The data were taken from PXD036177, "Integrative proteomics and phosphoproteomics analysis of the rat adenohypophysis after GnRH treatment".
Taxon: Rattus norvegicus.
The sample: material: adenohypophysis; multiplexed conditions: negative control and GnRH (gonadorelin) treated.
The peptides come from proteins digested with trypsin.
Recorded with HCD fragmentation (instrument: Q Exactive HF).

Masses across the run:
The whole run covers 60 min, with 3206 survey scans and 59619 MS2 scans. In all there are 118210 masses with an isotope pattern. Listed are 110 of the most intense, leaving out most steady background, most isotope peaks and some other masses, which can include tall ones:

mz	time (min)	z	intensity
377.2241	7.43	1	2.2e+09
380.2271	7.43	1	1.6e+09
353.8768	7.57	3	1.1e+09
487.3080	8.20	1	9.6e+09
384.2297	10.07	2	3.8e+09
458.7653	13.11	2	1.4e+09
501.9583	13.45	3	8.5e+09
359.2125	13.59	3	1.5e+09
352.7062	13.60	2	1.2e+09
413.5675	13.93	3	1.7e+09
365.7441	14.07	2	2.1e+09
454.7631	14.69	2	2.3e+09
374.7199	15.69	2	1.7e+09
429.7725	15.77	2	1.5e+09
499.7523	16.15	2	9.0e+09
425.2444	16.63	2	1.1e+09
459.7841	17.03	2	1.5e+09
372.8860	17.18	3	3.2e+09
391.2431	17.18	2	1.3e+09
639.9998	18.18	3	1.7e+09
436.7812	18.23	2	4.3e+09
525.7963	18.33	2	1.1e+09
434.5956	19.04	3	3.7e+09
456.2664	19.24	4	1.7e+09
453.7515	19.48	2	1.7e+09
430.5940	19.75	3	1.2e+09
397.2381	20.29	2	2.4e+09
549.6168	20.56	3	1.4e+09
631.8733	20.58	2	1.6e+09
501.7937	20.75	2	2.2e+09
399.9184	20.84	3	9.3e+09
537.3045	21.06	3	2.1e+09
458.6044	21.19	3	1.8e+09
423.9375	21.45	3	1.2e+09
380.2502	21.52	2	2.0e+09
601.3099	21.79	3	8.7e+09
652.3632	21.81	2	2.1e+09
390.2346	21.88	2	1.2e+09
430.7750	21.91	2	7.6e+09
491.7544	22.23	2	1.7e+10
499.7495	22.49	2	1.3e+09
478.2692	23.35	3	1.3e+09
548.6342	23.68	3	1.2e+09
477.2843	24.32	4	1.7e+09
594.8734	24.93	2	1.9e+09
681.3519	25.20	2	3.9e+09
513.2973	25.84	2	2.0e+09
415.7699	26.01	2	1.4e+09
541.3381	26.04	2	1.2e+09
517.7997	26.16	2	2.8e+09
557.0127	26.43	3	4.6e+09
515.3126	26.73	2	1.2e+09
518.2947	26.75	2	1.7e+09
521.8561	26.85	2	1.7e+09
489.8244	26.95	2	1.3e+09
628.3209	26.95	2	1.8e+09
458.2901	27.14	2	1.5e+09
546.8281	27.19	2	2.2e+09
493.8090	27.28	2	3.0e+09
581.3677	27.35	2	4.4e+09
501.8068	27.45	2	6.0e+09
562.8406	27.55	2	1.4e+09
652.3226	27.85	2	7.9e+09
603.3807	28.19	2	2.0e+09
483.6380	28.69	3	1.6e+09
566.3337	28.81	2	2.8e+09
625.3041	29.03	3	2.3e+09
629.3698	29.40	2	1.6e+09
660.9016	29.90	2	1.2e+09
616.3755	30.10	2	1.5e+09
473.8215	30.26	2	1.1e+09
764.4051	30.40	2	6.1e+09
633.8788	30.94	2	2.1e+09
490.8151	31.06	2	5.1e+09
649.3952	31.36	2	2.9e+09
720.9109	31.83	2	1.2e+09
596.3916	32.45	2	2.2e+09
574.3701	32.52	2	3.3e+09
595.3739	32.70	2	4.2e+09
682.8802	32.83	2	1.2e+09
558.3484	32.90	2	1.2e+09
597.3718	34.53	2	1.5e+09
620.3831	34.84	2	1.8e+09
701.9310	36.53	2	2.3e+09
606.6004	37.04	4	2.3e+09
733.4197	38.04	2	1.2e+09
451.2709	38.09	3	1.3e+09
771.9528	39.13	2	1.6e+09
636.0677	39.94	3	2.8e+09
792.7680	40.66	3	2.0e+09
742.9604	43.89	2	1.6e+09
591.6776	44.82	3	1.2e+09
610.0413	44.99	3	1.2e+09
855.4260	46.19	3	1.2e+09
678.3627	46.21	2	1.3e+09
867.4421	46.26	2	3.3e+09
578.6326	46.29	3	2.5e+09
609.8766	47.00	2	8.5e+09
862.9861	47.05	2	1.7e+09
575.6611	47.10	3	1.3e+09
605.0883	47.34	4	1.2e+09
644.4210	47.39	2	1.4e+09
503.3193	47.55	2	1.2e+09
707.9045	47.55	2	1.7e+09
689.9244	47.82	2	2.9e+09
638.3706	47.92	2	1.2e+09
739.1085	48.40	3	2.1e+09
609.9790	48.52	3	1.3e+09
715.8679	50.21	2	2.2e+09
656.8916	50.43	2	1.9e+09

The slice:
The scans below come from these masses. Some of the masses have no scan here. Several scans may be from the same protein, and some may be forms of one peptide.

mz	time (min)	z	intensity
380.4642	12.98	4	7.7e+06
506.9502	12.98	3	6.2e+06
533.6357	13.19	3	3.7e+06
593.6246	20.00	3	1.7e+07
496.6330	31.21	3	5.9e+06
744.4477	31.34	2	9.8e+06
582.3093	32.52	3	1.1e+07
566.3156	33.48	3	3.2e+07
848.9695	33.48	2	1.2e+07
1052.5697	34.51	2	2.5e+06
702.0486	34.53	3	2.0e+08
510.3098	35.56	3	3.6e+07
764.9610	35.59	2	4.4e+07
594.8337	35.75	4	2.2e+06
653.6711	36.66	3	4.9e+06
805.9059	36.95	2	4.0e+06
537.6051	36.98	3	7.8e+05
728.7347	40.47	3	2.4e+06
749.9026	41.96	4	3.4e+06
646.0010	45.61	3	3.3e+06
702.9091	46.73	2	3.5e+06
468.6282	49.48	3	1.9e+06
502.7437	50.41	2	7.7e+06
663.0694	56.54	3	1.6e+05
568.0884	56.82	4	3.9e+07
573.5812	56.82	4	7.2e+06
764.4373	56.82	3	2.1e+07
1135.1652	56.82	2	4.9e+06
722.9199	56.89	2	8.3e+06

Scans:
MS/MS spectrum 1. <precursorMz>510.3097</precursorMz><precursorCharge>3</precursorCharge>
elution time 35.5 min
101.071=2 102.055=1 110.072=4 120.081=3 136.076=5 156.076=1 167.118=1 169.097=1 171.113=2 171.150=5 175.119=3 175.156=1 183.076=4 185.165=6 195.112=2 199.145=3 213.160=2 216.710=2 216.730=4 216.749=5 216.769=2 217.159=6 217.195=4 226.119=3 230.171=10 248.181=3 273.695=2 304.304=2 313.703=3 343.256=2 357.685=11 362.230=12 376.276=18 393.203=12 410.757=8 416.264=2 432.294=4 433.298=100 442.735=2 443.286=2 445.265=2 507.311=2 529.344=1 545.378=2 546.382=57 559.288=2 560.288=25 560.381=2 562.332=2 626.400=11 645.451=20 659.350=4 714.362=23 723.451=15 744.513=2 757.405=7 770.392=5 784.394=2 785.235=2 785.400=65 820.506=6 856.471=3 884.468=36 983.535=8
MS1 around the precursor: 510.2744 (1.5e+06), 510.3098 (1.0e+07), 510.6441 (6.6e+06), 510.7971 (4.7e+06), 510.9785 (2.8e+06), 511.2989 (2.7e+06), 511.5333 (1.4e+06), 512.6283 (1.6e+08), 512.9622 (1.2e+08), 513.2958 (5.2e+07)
Leading candidate: [+229.1629]-SQDPGAVVLGK[+229.1629]
Posterior probability: 99%
Protein: Phospholipid-transporting ATPase (Atp8a1, A6JDA0)
Ion assignments: imm Q 101.071 | int(AV) 171.113 | int(VV-CO) 171.150 | int(VL-CO) 185.165 | int(VV) 199.145 | int(VL) 213.160 | int(PGA) 226.119 | intact tag 230.171 | y3(2+) 273.695 | y1 376.276 | y2 433.298 | b2 445.265 | y3 546.382 | b3 560.288 | y4 645.451 | b5 714.362 | y5 744.513 | a6 757.405 | b6 785.400 | a7 856.471 | b7 884.468 | b8 983.535

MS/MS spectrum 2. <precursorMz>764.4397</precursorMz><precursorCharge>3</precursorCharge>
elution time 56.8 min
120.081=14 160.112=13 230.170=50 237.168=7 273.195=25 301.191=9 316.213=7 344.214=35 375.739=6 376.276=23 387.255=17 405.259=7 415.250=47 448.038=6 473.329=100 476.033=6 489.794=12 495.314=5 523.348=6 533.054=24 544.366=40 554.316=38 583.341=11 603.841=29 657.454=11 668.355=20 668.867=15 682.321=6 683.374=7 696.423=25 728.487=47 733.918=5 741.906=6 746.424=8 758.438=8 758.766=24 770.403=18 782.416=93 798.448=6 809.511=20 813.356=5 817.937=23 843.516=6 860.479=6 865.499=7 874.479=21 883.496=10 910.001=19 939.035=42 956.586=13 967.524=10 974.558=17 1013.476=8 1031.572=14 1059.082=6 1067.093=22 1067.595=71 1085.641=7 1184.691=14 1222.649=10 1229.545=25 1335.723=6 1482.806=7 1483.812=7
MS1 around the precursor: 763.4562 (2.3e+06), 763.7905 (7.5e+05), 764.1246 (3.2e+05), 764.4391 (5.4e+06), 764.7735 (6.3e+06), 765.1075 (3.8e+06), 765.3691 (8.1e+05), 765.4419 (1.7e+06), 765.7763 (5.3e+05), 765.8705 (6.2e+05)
Leading candidate: [+229.1629]-NAPAIIFIDELDAIAPK[+229.1629] plus a sodium ion in place of a proton (+21.982 Da), site not determined
Posterior probability: 90%
Protein: Transitional endoplasmic reticulum ATPase (Vcp, P46462)
Ion assignments: imm F 120.081 | intact tag 230.170 | y2(2+) 237.168 | b1 344.214 | y1 376.276 | a2 387.255 | b2 415.250 | y2 473.329 | y3 544.366 | y8(2+) 554.316 | b4 583.341 | y4 657.454 | b5 696.423 | y5 728.487 | y11(2+) 741.906 | p-H2O(3+) 758.438 | p-NH3(3+) 758.766 | y12(2+) 798.448 | b6 809.511 | y6 843.516 | y15(2+) 939.035 | b7 956.586 | y16(2+) 974.558 | b9 1184.691 | y9 1222.649 | b10 1335.723 | y11 1482.806 | y11 M+1 1483.812

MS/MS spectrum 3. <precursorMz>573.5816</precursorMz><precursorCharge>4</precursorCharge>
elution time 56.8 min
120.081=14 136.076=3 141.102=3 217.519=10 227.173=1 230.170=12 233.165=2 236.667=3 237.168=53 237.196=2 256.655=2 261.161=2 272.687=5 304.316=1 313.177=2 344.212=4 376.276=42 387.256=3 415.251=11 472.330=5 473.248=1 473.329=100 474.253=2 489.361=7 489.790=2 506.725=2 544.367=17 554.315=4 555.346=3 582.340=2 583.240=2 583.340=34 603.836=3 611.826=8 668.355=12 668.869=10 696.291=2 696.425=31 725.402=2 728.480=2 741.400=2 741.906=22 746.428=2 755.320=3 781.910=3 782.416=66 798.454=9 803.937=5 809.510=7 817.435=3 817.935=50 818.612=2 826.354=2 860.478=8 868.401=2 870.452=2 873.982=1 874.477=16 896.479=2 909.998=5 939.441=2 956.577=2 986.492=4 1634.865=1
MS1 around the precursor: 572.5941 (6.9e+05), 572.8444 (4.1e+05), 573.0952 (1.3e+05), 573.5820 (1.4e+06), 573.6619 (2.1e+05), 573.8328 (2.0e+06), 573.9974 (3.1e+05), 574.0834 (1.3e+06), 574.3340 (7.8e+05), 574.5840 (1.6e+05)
The same neutral mass as scan 2, at another charge and at about the same time. Shared peaks include scan 2's b7, y1, y2, y2(2+), y3, y8(2+), y11(2+) and y12(2+).
Leading candidate: [+229.1629]-NAPAIIFIDELDAIAPK[+229.1629] + a sodium ion in place of a proton (+21.982 Da) (site open)
Posterior probability: 90%
Protein: Transitional endoplasmic reticulum ATPase (Vcp, P46462)
Ion assignments: imm F 120.081 | intact tag 230.170 | int(IF-CO) 233.165 | y2(2+) 237.168 | int(IF) 261.161 | y3(2+) 272.687 | b1 344.212 | y1 376.276 | a2 387.256 | b2 415.251 | y2 473.329 | y3 544.367 | y8(2+) 554.315 | a4 555.346 | b4 583.340 | y9(2+) 611.826 | b5 696.425 | y11(2+) 741.906 | y12(2+) 798.454 | b6 809.510 | b7 956.577 | b13 1634.865

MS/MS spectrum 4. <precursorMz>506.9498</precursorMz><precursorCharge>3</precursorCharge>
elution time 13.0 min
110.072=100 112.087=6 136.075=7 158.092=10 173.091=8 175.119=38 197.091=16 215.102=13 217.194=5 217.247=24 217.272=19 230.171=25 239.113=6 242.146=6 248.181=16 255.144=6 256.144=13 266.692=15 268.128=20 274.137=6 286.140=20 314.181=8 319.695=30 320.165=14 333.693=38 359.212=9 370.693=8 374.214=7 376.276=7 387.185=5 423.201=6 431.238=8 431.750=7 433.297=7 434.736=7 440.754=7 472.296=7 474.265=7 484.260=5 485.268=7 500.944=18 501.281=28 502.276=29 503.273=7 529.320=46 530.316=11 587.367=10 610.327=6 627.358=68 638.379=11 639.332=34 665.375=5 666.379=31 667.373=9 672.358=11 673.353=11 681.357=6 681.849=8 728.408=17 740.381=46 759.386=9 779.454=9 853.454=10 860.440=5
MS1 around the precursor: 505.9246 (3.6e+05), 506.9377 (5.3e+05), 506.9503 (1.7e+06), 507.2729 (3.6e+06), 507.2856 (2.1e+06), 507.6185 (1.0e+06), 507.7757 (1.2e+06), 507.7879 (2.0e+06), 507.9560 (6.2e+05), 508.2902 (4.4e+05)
Leading candidate: [+229.1629]-ELGHLTHQQAR
Posterior probability: 99%
Protein: Endoplasmic reticulum transmembrane helix translocase (Atp13a1, A6KAB6)
Ion assignments: imm H 110.072 | imm R-NH3 112.087 | y1-NH3 158.092 | y1 175.119 | intact tag 230.171 | int(TH) 239.113 | y5(2+) 320.165 | b4(2+) 333.693 | b1 359.212 | y6(2+) 370.693 | y3 374.214 | b6-H2O(2+) 431.750 | b6(2+) 440.754 | b2 472.296 | y4-H2O 484.260 | p-H2O(3+) 500.944 | p-NH3(3+) 501.281 | y4 502.276 | b3 529.320 | a4 638.379 | y5 639.332 | b4 666.379 | y6 740.381 | b5 779.454 | y7 853.454

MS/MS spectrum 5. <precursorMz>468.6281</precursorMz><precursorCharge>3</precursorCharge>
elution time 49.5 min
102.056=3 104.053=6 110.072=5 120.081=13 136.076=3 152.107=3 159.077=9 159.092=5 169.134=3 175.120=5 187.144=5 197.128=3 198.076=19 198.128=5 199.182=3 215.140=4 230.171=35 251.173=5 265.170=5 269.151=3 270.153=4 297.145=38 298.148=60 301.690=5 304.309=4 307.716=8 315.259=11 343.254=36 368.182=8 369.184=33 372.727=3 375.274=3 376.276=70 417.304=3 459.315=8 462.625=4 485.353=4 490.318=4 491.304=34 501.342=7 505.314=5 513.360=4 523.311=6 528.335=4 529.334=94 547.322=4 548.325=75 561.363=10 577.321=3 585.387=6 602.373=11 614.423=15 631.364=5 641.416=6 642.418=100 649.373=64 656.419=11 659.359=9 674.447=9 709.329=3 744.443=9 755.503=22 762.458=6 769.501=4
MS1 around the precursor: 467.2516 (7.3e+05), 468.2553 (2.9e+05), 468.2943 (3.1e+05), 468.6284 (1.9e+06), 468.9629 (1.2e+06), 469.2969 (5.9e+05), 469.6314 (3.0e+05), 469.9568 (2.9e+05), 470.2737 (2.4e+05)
Leading candidate: [+229.1629]-IWILTGDK[+229.1629]
Posterior probability: 99%
Protein: Phospholipid-transporting ATPase (Atp8a1, A6JDA0)
Ion assignments: int(TG) 159.077 | imm W 159.092 | int(LT-CO) 187.144 | int(LT-H2O) 197.128 | int(LT) 215.140 | intact tag 230.171 | a1 315.259 | b1 343.254 | y5-H2O(2+) 372.727 | y1 376.276 | p-H2O(3+) 462.625 | y2 491.304 | a2 501.342 | b2 529.334 | y3 548.325 | a3 614.423 | y4-H2O 631.364 | b3 642.418 | y4 649.373 | y5-H2O 744.443 | b4 755.503 | y5 762.458

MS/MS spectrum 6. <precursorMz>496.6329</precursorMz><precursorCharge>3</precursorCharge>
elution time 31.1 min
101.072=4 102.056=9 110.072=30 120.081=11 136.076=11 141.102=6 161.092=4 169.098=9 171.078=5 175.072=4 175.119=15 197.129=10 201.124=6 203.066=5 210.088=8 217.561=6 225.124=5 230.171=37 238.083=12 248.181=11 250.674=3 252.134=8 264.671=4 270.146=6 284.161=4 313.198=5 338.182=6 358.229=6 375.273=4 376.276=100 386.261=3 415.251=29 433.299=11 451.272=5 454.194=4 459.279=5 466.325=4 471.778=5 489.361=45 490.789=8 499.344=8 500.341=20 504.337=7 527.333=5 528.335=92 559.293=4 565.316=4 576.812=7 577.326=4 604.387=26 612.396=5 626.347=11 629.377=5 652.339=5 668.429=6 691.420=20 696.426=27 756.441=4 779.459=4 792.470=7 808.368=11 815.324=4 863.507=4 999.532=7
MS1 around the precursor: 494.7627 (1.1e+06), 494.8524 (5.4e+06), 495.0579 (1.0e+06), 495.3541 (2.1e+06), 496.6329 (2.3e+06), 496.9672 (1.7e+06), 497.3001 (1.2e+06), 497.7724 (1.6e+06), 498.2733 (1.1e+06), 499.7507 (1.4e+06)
Leading candidate: [+229.1629]-QGLPATSDIK[+229.1629]
Posterior probability: 99%
Protein: Phospholipid-transporting ATPase (Atp8a1, A6JDA0)
Ion assignments: imm Q 101.072 | int(PA-CO) 141.102 | int(PA) 169.098 | int(SD-CO) 175.072 | int(SD) 203.066 | intact tag 230.171 | int(PAT-H2O) 252.134 | int(PAT) 270.146 | b1 358.229 | y1 376.276 | b2 415.251 | y7-H2O(2+) 471.778 | y2 489.361 | a3 500.341 | b3 528.335 | y3 604.387 | a5 668.429 | y4 691.420 | b5 696.426 | b6-H2O 779.459 | y5 792.470 | y6 863.507 | b8 999.532

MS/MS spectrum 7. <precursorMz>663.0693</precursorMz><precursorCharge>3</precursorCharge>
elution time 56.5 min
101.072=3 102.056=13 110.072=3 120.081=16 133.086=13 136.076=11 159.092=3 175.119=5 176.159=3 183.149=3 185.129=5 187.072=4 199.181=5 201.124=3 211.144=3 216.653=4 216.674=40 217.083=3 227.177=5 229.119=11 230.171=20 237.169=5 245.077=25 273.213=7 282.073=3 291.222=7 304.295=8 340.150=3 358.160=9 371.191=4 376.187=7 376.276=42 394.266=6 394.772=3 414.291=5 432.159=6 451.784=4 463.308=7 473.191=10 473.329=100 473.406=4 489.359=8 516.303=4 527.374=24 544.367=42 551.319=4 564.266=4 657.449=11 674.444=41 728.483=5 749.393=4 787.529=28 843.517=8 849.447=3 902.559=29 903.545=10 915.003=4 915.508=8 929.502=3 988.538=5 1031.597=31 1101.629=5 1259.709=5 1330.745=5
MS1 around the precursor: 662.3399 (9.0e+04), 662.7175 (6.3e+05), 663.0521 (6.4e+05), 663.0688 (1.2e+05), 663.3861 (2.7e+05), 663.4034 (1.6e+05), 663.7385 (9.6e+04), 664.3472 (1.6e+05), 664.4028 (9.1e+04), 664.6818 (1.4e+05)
Against scan 2, this peptide measures about 304.11 Da lighter. Recurring here: scan 2's y1, y2, y2(2+), y3, y4, y5 and y6. Moved by the same mass: scan 2's b10 to 1031.597 (b7 here).
Leading candidate: [+229.1629]-AIIFIDELDAIAPK[+229.1629]
Posterior probability: 99%
Protein: Transitional endoplasmic reticulum ATPase (Vcp, P46462)
Ion assignments: imm E 102.056 | imm F 120.081 | int(AI) 185.129 | int(DA) 187.072 | int(II-CO) 199.181 | int(ID-CO) 201.124 | int(DE-CO) 217.083 | int(II) 227.177 | int(ID) 229.119 | intact tag 230.171 | y2(2+) 237.169 | int(DE) 245.077 | a1 273.213 | int(IDE-H2O) 340.150 | int(IDE) 358.160 | int(DAIA) 371.191 | int(FID) 376.187 | y1 376.276 | b2 414.291 | int(DELD) 473.191 | y2 473.329 | b3 527.374 | y3 544.367 | y4 657.449 | b4 674.444 | y5 728.483 | b5 787.529 | y6 843.517 | b6 902.559 | b7 1031.597 | b9 1259.709 | b10 1330.745

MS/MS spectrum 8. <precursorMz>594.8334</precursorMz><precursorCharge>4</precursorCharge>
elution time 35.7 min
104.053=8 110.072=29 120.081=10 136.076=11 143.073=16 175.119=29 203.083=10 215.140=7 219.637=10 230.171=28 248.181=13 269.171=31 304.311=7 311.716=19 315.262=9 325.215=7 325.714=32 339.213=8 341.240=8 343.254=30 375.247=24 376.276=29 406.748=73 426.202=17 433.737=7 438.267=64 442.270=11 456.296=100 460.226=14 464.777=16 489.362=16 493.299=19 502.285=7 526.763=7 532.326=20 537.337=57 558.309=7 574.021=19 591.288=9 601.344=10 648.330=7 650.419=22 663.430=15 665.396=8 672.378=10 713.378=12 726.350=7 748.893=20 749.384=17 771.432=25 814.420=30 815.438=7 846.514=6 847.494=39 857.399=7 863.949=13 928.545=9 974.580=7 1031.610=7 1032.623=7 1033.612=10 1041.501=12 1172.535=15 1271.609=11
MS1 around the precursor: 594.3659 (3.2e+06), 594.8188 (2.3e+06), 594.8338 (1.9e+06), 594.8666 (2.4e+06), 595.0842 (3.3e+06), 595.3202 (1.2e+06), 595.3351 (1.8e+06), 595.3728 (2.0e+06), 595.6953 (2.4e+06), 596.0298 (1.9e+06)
Leading candidate: [+229.1629]-AHVIVMAATNRPN[+0.9840]SIDPALR
Posterior probability: 55%
Alternatives: [+229.1629]-AHVIVMAATN[+0.9840]RPNSIDPALR (35%); another sequence or form (10%)
Localization is not certain.
Protein: Transitional endoplasmic reticulum ATPase (Vcp, P46462)
Ion assignments, assuming the first: imm M 104.053 | imm H 110.072 | y1 175.119 | b2(2+) 219.637 | intact tag 230.171 | b3(2+) 269.171 | b4(2+) 325.714 | b5(2+) 375.247 | b2 438.267 | y4 456.296 | b3 537.337 | b4 650.419 | y13(2+) 713.378 | y14(2+) 748.893 | y7 771.432 | y15(2+) 814.420 | y16(2+) 863.949

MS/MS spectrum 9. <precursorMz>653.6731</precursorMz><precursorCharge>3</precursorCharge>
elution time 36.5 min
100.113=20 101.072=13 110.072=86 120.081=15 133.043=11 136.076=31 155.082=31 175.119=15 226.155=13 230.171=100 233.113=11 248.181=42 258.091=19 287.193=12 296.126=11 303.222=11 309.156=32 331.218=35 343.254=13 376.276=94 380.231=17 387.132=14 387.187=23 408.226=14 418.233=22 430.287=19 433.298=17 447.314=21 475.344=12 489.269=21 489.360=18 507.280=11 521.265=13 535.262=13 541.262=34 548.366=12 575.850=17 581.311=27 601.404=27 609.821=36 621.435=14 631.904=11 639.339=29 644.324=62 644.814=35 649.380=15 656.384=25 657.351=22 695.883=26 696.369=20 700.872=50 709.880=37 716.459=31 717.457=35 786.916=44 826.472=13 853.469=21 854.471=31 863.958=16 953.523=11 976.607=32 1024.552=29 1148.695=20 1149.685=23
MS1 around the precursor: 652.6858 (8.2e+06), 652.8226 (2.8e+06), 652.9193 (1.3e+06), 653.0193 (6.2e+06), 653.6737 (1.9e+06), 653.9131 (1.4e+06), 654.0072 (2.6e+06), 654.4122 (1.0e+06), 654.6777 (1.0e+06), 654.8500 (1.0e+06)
Leading candidate: [+229.1629]-LSPEPEAAHGSIPGPGVD
Posterior probability: 99%
Protein: tRNA (guanine(26)-N(2))-dimethyltransferase (Trmt1, A0A140UHW6)
Ion assignments: imm H 110.072 | intact tag 230.171 | y2 233.113 | int(PGPG) 309.156 | b1 343.254 | y4 387.187 | int(PGPGV) 408.226 | b2 430.287 | y6 541.262 | b9(2+) 581.311 | b10(2+) 609.821 | b4 656.384 | b12-H2O(2+) 700.872 | b12(2+) 709.880 | b14(2+) 786.916 | b16(2+) 863.958 | b7 953.523 | b8 1024.552

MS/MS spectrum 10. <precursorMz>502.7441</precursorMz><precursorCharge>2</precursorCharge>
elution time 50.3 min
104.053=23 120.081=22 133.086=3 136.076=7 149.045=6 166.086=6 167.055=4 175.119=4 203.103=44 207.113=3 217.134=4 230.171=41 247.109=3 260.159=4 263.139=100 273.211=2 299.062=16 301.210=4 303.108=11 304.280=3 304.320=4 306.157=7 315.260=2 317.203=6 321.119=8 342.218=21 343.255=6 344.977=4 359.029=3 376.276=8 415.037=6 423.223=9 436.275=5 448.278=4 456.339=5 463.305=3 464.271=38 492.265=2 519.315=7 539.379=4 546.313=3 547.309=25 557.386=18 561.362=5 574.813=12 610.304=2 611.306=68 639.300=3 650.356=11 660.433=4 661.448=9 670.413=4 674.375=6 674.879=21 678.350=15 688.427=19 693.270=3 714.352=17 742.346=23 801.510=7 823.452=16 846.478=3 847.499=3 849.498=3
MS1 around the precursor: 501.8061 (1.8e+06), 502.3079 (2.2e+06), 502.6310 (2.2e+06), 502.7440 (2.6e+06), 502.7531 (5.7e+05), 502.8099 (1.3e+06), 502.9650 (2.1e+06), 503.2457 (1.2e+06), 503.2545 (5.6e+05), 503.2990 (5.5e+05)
Leading candidate: unassigned

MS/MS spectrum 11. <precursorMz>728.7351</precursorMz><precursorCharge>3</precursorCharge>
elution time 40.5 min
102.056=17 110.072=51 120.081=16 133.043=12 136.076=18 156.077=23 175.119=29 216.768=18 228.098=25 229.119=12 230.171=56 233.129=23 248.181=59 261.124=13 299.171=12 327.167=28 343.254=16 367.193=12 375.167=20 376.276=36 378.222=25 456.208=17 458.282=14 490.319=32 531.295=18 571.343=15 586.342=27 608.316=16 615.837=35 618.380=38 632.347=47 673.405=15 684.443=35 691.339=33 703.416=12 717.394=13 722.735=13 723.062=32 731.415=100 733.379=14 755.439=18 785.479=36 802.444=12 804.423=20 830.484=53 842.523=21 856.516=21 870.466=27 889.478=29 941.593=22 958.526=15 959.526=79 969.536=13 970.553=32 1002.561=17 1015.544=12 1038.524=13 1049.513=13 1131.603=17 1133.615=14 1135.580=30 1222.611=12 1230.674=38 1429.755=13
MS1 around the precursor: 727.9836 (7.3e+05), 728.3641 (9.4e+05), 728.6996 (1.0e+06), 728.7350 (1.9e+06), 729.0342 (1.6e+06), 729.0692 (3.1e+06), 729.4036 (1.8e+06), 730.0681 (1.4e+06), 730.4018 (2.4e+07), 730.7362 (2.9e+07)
Leading candidate: [+229.1629]-LLLDTGVC[+57.0215]NVDHQNK[+229.1629]
Posterior probability: 99%
Protein: KN motif and ankyrin repeat domains 4 (Kank4, D4A6X3)
Ion assignments: imm H 110.072 | imm C(cam) 133.043 | intact tag 230.171 | b1 343.254 | y1 376.276 | y4(2+) 378.222 | y2 490.319 | y3 618.380 | b4 684.443 | y10-H2O(2+) 691.339 | p-H2O(3+) 722.735 | p-NH3(3+) 723.062 | y4 755.439 | b6 842.523 | y5 870.466 | b7 941.593 | y6 969.536 | b11 1429.755

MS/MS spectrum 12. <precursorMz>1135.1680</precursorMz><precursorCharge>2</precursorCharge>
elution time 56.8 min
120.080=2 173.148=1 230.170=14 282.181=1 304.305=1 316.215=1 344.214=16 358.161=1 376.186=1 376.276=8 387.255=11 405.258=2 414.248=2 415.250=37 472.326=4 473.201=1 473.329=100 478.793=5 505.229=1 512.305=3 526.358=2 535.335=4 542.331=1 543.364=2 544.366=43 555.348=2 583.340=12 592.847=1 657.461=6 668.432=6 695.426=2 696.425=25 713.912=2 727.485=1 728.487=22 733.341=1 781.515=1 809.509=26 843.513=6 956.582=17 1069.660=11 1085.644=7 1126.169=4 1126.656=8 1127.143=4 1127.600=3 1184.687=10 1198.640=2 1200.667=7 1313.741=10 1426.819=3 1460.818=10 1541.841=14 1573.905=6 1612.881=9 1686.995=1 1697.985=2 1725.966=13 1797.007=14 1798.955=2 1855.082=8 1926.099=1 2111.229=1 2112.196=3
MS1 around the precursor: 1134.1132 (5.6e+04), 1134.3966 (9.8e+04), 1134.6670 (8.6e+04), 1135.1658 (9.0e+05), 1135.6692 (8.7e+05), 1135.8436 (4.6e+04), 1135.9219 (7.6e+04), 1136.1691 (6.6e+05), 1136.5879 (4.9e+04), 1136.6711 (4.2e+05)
Compared with scan 2, the neutral mass is about 21.98 Da lighter. The peaks in common include that scan's b6, b7, b9, y1, y2, y3, y5 and y6. Moved by the same mass: scan 2's b10 to 1313.741, y9 to 1200.667, y11 to 1460.818.
Leading candidate: [+229.1629]-NAPAIIFIDELDAIAPK[+229.1629]
Posterior probability: 99%
Protein: Transitional endoplasmic reticulum ATPase (Vcp, P46462)
Ion assignments: imm F 120.080 | intact tag 230.170 | int(PAI) 282.181 | a1 316.215 | b1 344.214 | int(IDE) 358.161 | int(FID) 376.186 | y1 376.276 | a2 387.255 | b2 415.250 | y2 473.329 | int(FIDE) 505.229 | b3 512.305 | y3-H2O 526.358 | int(PAIIF) 542.331 | y3 544.366 | a4 555.348 | b4 583.340 | a5 668.432 | b5 696.425 | y5 728.487 | a6 781.515 | b6 809.509 | y6 843.513 | b7 956.582 | b8 1069.660 | y8 1085.644 | p-H2O(2+) 1126.169 | p-NH3(2+) 1126.656 | b9 1184.687 | y9 1200.667 | b10 1313.741 | b11 1426.819 | y11 1460.818 | b12 1541.841 | y12 1573.905 | b13 1612.881 | y13 1686.995 | b14 1725.966 | b15 1797.007 | y15 1855.082 | y16 1926.099

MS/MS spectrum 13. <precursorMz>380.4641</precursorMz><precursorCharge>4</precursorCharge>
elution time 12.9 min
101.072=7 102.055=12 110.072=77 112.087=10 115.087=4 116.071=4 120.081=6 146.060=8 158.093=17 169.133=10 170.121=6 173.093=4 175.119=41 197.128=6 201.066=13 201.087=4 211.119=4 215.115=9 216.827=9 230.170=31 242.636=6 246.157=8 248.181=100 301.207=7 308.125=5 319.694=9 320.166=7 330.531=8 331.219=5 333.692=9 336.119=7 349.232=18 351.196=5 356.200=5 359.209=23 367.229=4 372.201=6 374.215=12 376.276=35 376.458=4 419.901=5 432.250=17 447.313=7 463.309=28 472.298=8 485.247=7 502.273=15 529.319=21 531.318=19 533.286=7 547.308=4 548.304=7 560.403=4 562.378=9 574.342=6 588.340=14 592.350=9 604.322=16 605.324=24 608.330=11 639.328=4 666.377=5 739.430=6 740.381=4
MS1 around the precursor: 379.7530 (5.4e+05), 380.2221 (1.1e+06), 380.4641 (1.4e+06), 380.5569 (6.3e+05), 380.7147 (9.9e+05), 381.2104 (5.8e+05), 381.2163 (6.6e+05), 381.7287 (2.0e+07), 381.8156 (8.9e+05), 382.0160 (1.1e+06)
The same neutral mass as scan 4, in a different charge state and at about the same time. The peaks in common include that scan's b4, b4(2+), y1, y3, y4, y5, y5(2+) and y6.
Leading candidate: [+229.1629]-ELGHLTHQQAR
Posterior probability: 99%
Protein: Endoplasmic reticulum transmembrane helix translocase (Atp13a1, A6KAB6)
Ion assignments: imm Q 101.072 | imm E 102.055 | imm H 110.072 | imm R-NH3 112.087 | y1-NH3 158.093 | y1 175.119 | intact tag 230.170 | y2 246.157 | y5(2+) 320.166 | a1 331.219 | b4(2+) 333.692 | y3 374.215 | b2 472.298 | y4-NH3 485.247 | y4 502.273 | b3 529.319 | y5 639.328 | b4 666.377 | y6 740.381

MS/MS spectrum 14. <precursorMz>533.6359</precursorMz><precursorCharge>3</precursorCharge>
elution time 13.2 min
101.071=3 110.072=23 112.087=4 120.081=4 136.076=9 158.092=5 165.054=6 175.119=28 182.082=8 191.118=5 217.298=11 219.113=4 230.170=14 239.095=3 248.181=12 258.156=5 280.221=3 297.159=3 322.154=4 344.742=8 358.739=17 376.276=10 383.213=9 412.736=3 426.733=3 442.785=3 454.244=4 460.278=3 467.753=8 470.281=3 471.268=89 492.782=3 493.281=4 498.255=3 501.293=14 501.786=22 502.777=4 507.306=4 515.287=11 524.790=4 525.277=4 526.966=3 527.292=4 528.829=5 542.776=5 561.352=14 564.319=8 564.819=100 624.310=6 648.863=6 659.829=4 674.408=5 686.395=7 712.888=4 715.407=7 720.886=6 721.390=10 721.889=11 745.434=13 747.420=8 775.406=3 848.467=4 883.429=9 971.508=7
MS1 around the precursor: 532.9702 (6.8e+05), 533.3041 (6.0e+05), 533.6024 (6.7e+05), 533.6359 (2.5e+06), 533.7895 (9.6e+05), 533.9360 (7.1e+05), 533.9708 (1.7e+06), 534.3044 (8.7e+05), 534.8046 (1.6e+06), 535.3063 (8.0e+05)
Leading candidate: [+229.1629]-K[+229.1629]EPAEDPAQR
Posterior probability: 99%
Protein: tRNA (guanine(26)-N(2))-dimethyltransferase (Trmt1, A0A140UHW6)
Ion assignments: imm Q 101.071 | imm R-NH3 112.087 | y1-NH3 158.092 | y1 175.119 | intact tag 230.170 | b2(2+) 358.739 | b4(2+) 442.785 | y4-NH3 454.244 | y4 471.268 | b5(2+) 507.306 | b6(2+) 564.819 | b8(2+) 648.863 | b9(2+) 712.888 | y8 883.429

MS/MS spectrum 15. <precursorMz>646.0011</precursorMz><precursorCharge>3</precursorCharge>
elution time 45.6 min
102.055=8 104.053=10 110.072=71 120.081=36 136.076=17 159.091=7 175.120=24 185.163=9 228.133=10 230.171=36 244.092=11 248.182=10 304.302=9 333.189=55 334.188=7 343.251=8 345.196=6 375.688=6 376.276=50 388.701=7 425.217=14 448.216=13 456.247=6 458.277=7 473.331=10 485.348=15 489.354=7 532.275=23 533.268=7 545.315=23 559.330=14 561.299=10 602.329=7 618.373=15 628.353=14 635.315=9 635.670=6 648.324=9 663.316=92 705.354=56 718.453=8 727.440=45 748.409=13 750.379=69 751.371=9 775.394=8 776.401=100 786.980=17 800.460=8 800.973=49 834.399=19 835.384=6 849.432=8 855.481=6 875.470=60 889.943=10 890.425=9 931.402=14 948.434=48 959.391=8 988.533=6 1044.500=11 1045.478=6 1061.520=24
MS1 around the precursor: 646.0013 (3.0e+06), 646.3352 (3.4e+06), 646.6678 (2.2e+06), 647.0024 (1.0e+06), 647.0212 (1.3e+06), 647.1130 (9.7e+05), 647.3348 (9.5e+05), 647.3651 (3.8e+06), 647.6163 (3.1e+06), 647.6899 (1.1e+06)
Leading candidate: [+229.1629]-NMGMIVINEGSLDGTR
Posterior probability: 99%
Protein: Phospholipid-transporting ATPase (Atp8a1, A6JDA0)
Ion assignments: imm E 102.055 | imm M 104.053 | y1 175.120 | int(IN) 228.133 | intact tag 230.171 | int(NE) 244.092 | y3 333.189 | y4 448.216 | int(VINE) 456.247 | b3 532.275 | y5 561.299 | b4 663.316 | y7 705.354 | a5 748.409 | b5 776.401 | y8 834.399 | b6 875.470 | y9-NH3 931.402 | y9 948.434 | y10-NH3 1044.500 | y10 1061.520

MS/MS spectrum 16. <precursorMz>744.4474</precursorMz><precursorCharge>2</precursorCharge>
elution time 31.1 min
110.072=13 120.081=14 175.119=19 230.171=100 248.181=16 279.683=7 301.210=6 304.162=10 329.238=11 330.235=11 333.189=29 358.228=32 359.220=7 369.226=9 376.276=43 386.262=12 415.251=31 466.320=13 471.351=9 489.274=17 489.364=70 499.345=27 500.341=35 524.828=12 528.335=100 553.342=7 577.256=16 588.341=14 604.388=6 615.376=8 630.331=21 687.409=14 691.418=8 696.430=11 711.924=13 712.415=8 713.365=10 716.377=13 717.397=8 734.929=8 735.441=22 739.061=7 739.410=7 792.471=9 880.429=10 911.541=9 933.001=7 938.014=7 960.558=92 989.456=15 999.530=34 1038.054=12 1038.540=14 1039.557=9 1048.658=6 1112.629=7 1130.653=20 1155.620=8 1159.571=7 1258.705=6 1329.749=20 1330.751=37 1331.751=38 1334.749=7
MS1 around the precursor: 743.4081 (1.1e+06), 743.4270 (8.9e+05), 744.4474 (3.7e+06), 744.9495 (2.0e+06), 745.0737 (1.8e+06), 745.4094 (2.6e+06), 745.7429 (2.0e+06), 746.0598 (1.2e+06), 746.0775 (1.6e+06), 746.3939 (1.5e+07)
The same neutral mass as scan 6, in a different charge state and at about the same time. Recurring here: that scan's b3, b5, b8, y1, y2, y3, y4 and y5.
Leading candidate: [+229.1629]-QGLPATSDIK[+229.1629]
Posterior probability: 99%
Protein: Phospholipid-transporting ATPase (Atp8a1, A6JDA0)
Ion assignments: intact tag 230.171 | a1 330.235 | b1 358.228 | y1 376.276 | b2 415.251 | y2-H2O 471.351 | y2 489.364 | a3 500.341 | b3 528.335 | y3 604.388 | y4 691.418 | b5 696.430 | p-H2O(2+) 735.441 | y5 792.471 | y7 960.558 | b8 999.530 | b9 1112.629 | y9 1130.653

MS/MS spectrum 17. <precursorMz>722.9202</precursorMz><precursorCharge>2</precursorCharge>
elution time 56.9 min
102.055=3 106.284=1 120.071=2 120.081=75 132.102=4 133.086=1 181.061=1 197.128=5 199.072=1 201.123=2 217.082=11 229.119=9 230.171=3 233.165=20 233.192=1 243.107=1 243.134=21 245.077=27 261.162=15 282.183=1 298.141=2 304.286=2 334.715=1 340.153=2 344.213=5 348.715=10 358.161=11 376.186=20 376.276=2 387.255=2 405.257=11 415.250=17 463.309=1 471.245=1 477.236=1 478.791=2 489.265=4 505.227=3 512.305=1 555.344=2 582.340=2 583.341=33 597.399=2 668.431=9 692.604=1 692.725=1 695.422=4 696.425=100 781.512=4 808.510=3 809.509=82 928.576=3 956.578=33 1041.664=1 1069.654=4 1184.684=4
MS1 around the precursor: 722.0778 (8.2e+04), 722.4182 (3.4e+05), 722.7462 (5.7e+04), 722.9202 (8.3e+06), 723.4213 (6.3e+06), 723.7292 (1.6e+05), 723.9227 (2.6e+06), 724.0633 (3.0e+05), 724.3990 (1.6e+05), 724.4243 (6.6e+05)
Compared with scan 12, the neutral mass is about 824.50 Da lighter. Recurring here: that scan's b2, b3, b4, b5, b6, b7, b8 and b9.
Leading candidate: [+229.1629]-NAPAIIFIDEL
Posterior probability: 98%
Protein: Transitional endoplasmic reticulum ATPase (Vcp, P46462) (or a close relative)
Ion assignments: imm E 102.055 | imm F 120.081 | y1 132.102 | int(ID-CO) 201.123 | int(DE-CO) 217.082 | int(ID) 229.119 | intact tag 230.171 | int(IF-CO) 233.165 | y2-H2O 243.134 | int(DE) 245.077 | int(IF) 261.162 | int(PAI) 282.183 | b1 344.213 | y3-H2O 358.161 | int(FID) 376.186 | a2 387.255 | b2 415.250 | y4-H2O 471.245 | int(FIDE) 505.227 | b3 512.305 | a4 555.344 | b4 583.341 | a5 668.431 | b5 696.425 | a6 781.512 | b6 809.509 | a7 928.576 | b7 956.578 | a8 1041.664 | b8 1069.654 | b9 1184.684

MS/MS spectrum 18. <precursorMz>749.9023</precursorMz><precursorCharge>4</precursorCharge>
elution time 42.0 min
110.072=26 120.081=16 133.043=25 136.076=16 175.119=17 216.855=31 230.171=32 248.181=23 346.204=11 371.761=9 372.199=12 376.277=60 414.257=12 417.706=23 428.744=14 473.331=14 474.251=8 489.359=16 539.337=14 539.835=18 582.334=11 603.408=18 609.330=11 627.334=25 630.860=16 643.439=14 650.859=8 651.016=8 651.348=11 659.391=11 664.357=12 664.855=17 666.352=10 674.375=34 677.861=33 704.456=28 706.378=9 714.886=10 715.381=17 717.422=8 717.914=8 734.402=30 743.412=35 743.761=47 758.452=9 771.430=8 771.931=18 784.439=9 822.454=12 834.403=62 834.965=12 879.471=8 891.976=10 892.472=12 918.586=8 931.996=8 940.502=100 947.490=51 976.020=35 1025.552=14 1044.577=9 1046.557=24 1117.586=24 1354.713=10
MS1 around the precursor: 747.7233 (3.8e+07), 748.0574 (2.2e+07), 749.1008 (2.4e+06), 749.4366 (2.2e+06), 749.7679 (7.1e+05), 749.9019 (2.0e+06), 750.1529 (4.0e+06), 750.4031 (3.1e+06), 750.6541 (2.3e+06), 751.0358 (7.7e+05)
Leading candidate: [+229.1629]-PSPYC[+57.0215]IVAPDTVIHC[+57.0215]EGEPIK[+229.1629]R
Posterior probability: 99%
Protein: Transitional endoplasmic reticulum ATPase (Vcp, P46462)
Ion assignments: imm H 110.072 | imm C(cam) 133.043 | imm Y 136.076 | y1 175.119 | intact tag 230.171 | y4(2+) 371.761 | b2 414.257 | y8(2+) 609.330 | y14(3+) 627.334 | y15(3+) 651.016 | y15(3+) M+1 651.348 | b4 674.375 | y9(2+) 677.861 | y10(2+) 734.402 | b5 834.403 | y13(2+) 891.976 | y13(2+) M+1 892.472 | y14-NH3(2+) 931.996 | y14(2+) 940.502 | b6 947.490 | y15(2+) 976.020 | y16(2+) 1025.552 | b7 1046.557 | b8 1117.586 | y9 1354.713

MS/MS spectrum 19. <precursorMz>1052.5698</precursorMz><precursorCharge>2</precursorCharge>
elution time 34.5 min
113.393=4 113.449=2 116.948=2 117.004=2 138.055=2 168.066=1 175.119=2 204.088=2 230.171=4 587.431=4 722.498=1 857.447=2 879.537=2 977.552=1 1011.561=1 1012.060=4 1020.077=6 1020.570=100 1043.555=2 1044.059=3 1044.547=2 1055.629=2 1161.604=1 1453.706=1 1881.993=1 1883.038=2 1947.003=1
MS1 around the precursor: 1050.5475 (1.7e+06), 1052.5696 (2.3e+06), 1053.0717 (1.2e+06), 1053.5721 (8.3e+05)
Leading candidate: [+229.1629]-K[+229.1629]YEM[+15.9949]FAQTLQQSR
Posterior probability: 90%
Protein: Transitional endoplasmic reticulum ATPase (Vcp, P46462)
Ion assignments: y1 175.119 | intact tag 230.171 | b1 587.431 | a2 722.498 | b3 879.537 | p-CH4SO(2+) 1020.570 | p-H2O(2+) 1043.555 | p-NH3(2+) 1044.059 | y10-CH4SO 1161.604 | y12-CH4SO 1453.706

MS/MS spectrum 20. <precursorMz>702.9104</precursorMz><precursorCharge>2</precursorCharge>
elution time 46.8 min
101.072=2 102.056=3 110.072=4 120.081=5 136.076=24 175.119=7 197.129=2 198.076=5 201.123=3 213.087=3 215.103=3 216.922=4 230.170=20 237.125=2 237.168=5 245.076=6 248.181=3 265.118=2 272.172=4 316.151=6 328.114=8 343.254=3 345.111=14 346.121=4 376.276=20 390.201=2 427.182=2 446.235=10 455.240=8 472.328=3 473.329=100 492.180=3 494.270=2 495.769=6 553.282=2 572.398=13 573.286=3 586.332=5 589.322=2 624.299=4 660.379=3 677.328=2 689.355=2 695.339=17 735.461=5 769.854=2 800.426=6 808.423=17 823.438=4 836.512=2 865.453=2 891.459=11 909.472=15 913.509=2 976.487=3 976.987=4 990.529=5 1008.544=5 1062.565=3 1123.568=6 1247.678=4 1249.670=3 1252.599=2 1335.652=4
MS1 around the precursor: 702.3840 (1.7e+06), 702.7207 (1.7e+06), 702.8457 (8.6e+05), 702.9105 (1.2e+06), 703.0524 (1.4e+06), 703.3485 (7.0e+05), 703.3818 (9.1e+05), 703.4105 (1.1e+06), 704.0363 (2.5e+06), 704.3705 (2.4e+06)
Leading candidate: [+229.1629]-LAALQVEFER
Posterior probability: 40%
Alternatives: another sequence or form (60%)
Protein: Peroxisomal targeting signal 1 receptor (Pex5, Q2M2R8), if the peptide is right
Ion assignments: imm Q 101.072 | imm E 102.056 | imm F 120.081 | y1 175.119 | intact tag 230.170 | b1 343.254 | y9 1062.565

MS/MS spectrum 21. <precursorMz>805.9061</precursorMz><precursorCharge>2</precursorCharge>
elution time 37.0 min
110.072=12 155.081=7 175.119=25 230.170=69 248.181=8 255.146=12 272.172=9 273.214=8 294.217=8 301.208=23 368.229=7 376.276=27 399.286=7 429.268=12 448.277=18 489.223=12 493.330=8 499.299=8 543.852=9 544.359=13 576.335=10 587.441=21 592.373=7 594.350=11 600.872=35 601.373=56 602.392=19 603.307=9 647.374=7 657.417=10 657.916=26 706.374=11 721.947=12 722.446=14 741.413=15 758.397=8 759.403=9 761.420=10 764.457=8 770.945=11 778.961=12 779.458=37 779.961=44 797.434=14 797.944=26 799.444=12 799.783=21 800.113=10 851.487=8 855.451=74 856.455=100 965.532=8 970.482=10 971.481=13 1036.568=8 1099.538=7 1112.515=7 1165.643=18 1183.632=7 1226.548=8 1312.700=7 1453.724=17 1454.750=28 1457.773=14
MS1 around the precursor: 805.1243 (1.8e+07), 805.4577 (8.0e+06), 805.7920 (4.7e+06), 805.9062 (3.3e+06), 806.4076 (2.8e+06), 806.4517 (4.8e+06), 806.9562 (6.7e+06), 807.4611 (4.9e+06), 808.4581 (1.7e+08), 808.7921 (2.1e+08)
Leading candidate: [+229.1629]-GYQFEEENPLR
Posterior probability: 85%
Alternatives: another sequence or form (15%)
Protein: Peroxisomal targeting signal 1 receptor (Pex5, Q2M2R8)
Ion assignments: y1 175.119 | intact tag 230.170 | y3-NH3 368.229 | y4 499.299 | b7 1112.515 | b8 1226.548
Apparently also in the isolation window: [+229.1629]-K[+229.1629]PISTTNLQDPGVLGC[+57.0215]PR (3+, m/z 804.45): y2 272.172 | y4 489.223 | y7 758.397 | y8 855.451 | y9 970.482

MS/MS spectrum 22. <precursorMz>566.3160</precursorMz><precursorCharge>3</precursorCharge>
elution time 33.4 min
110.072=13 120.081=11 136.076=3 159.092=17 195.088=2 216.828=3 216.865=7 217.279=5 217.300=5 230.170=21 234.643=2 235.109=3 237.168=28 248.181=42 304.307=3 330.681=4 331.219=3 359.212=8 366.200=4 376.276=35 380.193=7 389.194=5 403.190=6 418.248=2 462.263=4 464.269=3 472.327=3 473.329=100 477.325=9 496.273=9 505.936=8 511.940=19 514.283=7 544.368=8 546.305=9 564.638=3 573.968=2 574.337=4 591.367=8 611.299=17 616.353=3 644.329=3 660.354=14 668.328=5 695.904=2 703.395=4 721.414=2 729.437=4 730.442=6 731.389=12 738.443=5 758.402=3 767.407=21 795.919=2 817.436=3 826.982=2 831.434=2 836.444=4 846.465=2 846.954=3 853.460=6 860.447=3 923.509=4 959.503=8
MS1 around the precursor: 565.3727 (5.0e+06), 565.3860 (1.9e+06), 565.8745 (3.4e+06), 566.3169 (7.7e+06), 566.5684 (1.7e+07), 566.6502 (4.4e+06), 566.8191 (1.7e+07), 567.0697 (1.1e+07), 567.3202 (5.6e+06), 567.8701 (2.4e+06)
Leading candidate: [+229.1629]-TSQNALDFNTK[+229.1629]
Posterior probability: 99%
Protein: Phospholipid-transporting ATPase (Atp8a1, A6JDA0)
Ion assignments: imm F 120.081 | intact tag 230.170 | b1 331.219 | y1 376.276 | b2 418.248 | y2 477.325 | b3 546.305 | y3-NH3 574.337 | y3 591.367 | b4 660.354 | a5 703.395 | y4-NH3 721.414 | b5 731.389 | y4 738.443 | y5-NH3 836.444 | y5 853.460 | b7 959.503

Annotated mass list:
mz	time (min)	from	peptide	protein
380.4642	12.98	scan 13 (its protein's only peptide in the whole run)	[+229.1629]-ELGHLTHQQAR	Atp13a1 (rests on one peptide)
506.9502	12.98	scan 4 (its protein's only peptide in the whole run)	[+229.1629]-ELGHLTHQQAR	Atp13a1 (rests on one peptide)
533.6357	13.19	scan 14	[+229.1629]-K[+229.1629]EPAEDPAQR	Trmt1
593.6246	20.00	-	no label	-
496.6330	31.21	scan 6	[+229.1629]-QGLPATSDIK[+229.1629]	Atp8a1
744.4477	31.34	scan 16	[+229.1629]-QGLPATSDIK[+229.1629]	Atp8a1
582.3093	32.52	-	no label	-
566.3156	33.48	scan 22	[+229.1629]-TSQNALDFNTK[+229.1629]	Atp8a1
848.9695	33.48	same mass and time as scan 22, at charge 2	[+229.1629]-TSQNALDFNTK[+229.1629]	Atp8a1
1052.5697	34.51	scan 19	[+229.1629]-K[+229.1629]YEM[+15.9949]FAQTLQQSR	Vcp
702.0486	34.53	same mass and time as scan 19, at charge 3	[+229.1629]-K[+229.1629]YEM[+15.9949]FAQTLQQSR	Vcp
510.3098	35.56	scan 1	[+229.1629]-SQDPGAVVLGK[+229.1629]	Atp8a1
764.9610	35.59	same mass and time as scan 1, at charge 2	[+229.1629]-SQDPGAVVLGK[+229.1629]	Atp8a1
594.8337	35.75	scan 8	[+229.1629]-AHVIVMAATNRPN[+0.9840]SIDPALR (site uncertain)	Vcp
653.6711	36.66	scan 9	[+229.1629]-LSPEPEAAHGSIPGPGVD	Trmt1
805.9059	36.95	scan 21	[+229.1629]-GYQFEEENPLR	Pex5
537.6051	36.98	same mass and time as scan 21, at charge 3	[+229.1629]-GYQFEEENPLR	Pex5
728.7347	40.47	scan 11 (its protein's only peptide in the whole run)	[+229.1629]-LLLDTGVC[+57.0215]NVDHQNK[+229.1629]	Kank4 (rests on one peptide)
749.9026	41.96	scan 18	[+229.1629]-PSPYC[+57.0215]IVAPDTVIHC[+57.0215]EGEPIK[+229.1629]R	Vcp
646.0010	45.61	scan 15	[+229.1629]-NMGMIVINEGSLDGTR	Atp8a1
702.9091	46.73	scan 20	[+229.1629]-LAALQVEFER (only a guess)	Pex5, if the peptide is right
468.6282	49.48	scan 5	[+229.1629]-IWILTGDK[+229.1629]	Atp8a1
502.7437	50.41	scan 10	no label	-
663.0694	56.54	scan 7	[+229.1629]-AIIFIDELDAIAPK[+229.1629]	Vcp
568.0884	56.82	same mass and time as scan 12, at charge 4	[+229.1629]-NAPAIIFIDELDAIAPK[+229.1629]	Vcp
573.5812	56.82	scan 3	[+229.1629]-NAPAIIFIDELDAIAPK[+229.1629] and a sodium ion in place of a proton (+21.982 Da), position not fixed by the fragments	Vcp
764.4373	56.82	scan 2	[+229.1629]-NAPAIIFIDELDAIAPK[+229.1629] and a sodium ion in place of a proton (+21.982 Da), position not fixed by the fragments	Vcp
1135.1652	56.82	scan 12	[+229.1629]-NAPAIIFIDELDAIAPK[+229.1629]	Vcp
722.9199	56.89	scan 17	[+229.1629]-NAPAIIFIDEL	Vcp (or a close relative)

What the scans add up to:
- Scans 1, 5, 6, 15, 16 and 22: 5 peptides of Phospholipid-transporting ATPase (Atp8a1, A6JDA0). These scans cover residues 198-207, 666-673, 690-705, 853-863 and 1015-1025 of its 1088 residues.
- Scans 2, 3, 7, 8, 12, 17, 18 and 19: 6 peptides of Transitional endoplasmic reticulum ATPase (Vcp, P46462). These scans cover residues 170-191, 296-312, 339-358 and 754-766 of its 806 residues. 1 of the peptides could also come from a close relative.
- Scans 9 and 14: 2 peptides of tRNA (guanine(26)-N(2))-dimethyltransferase (Trmt1, A0A140UHW6). These scans cover residues 587-596 and 646-663 of its 663 residues.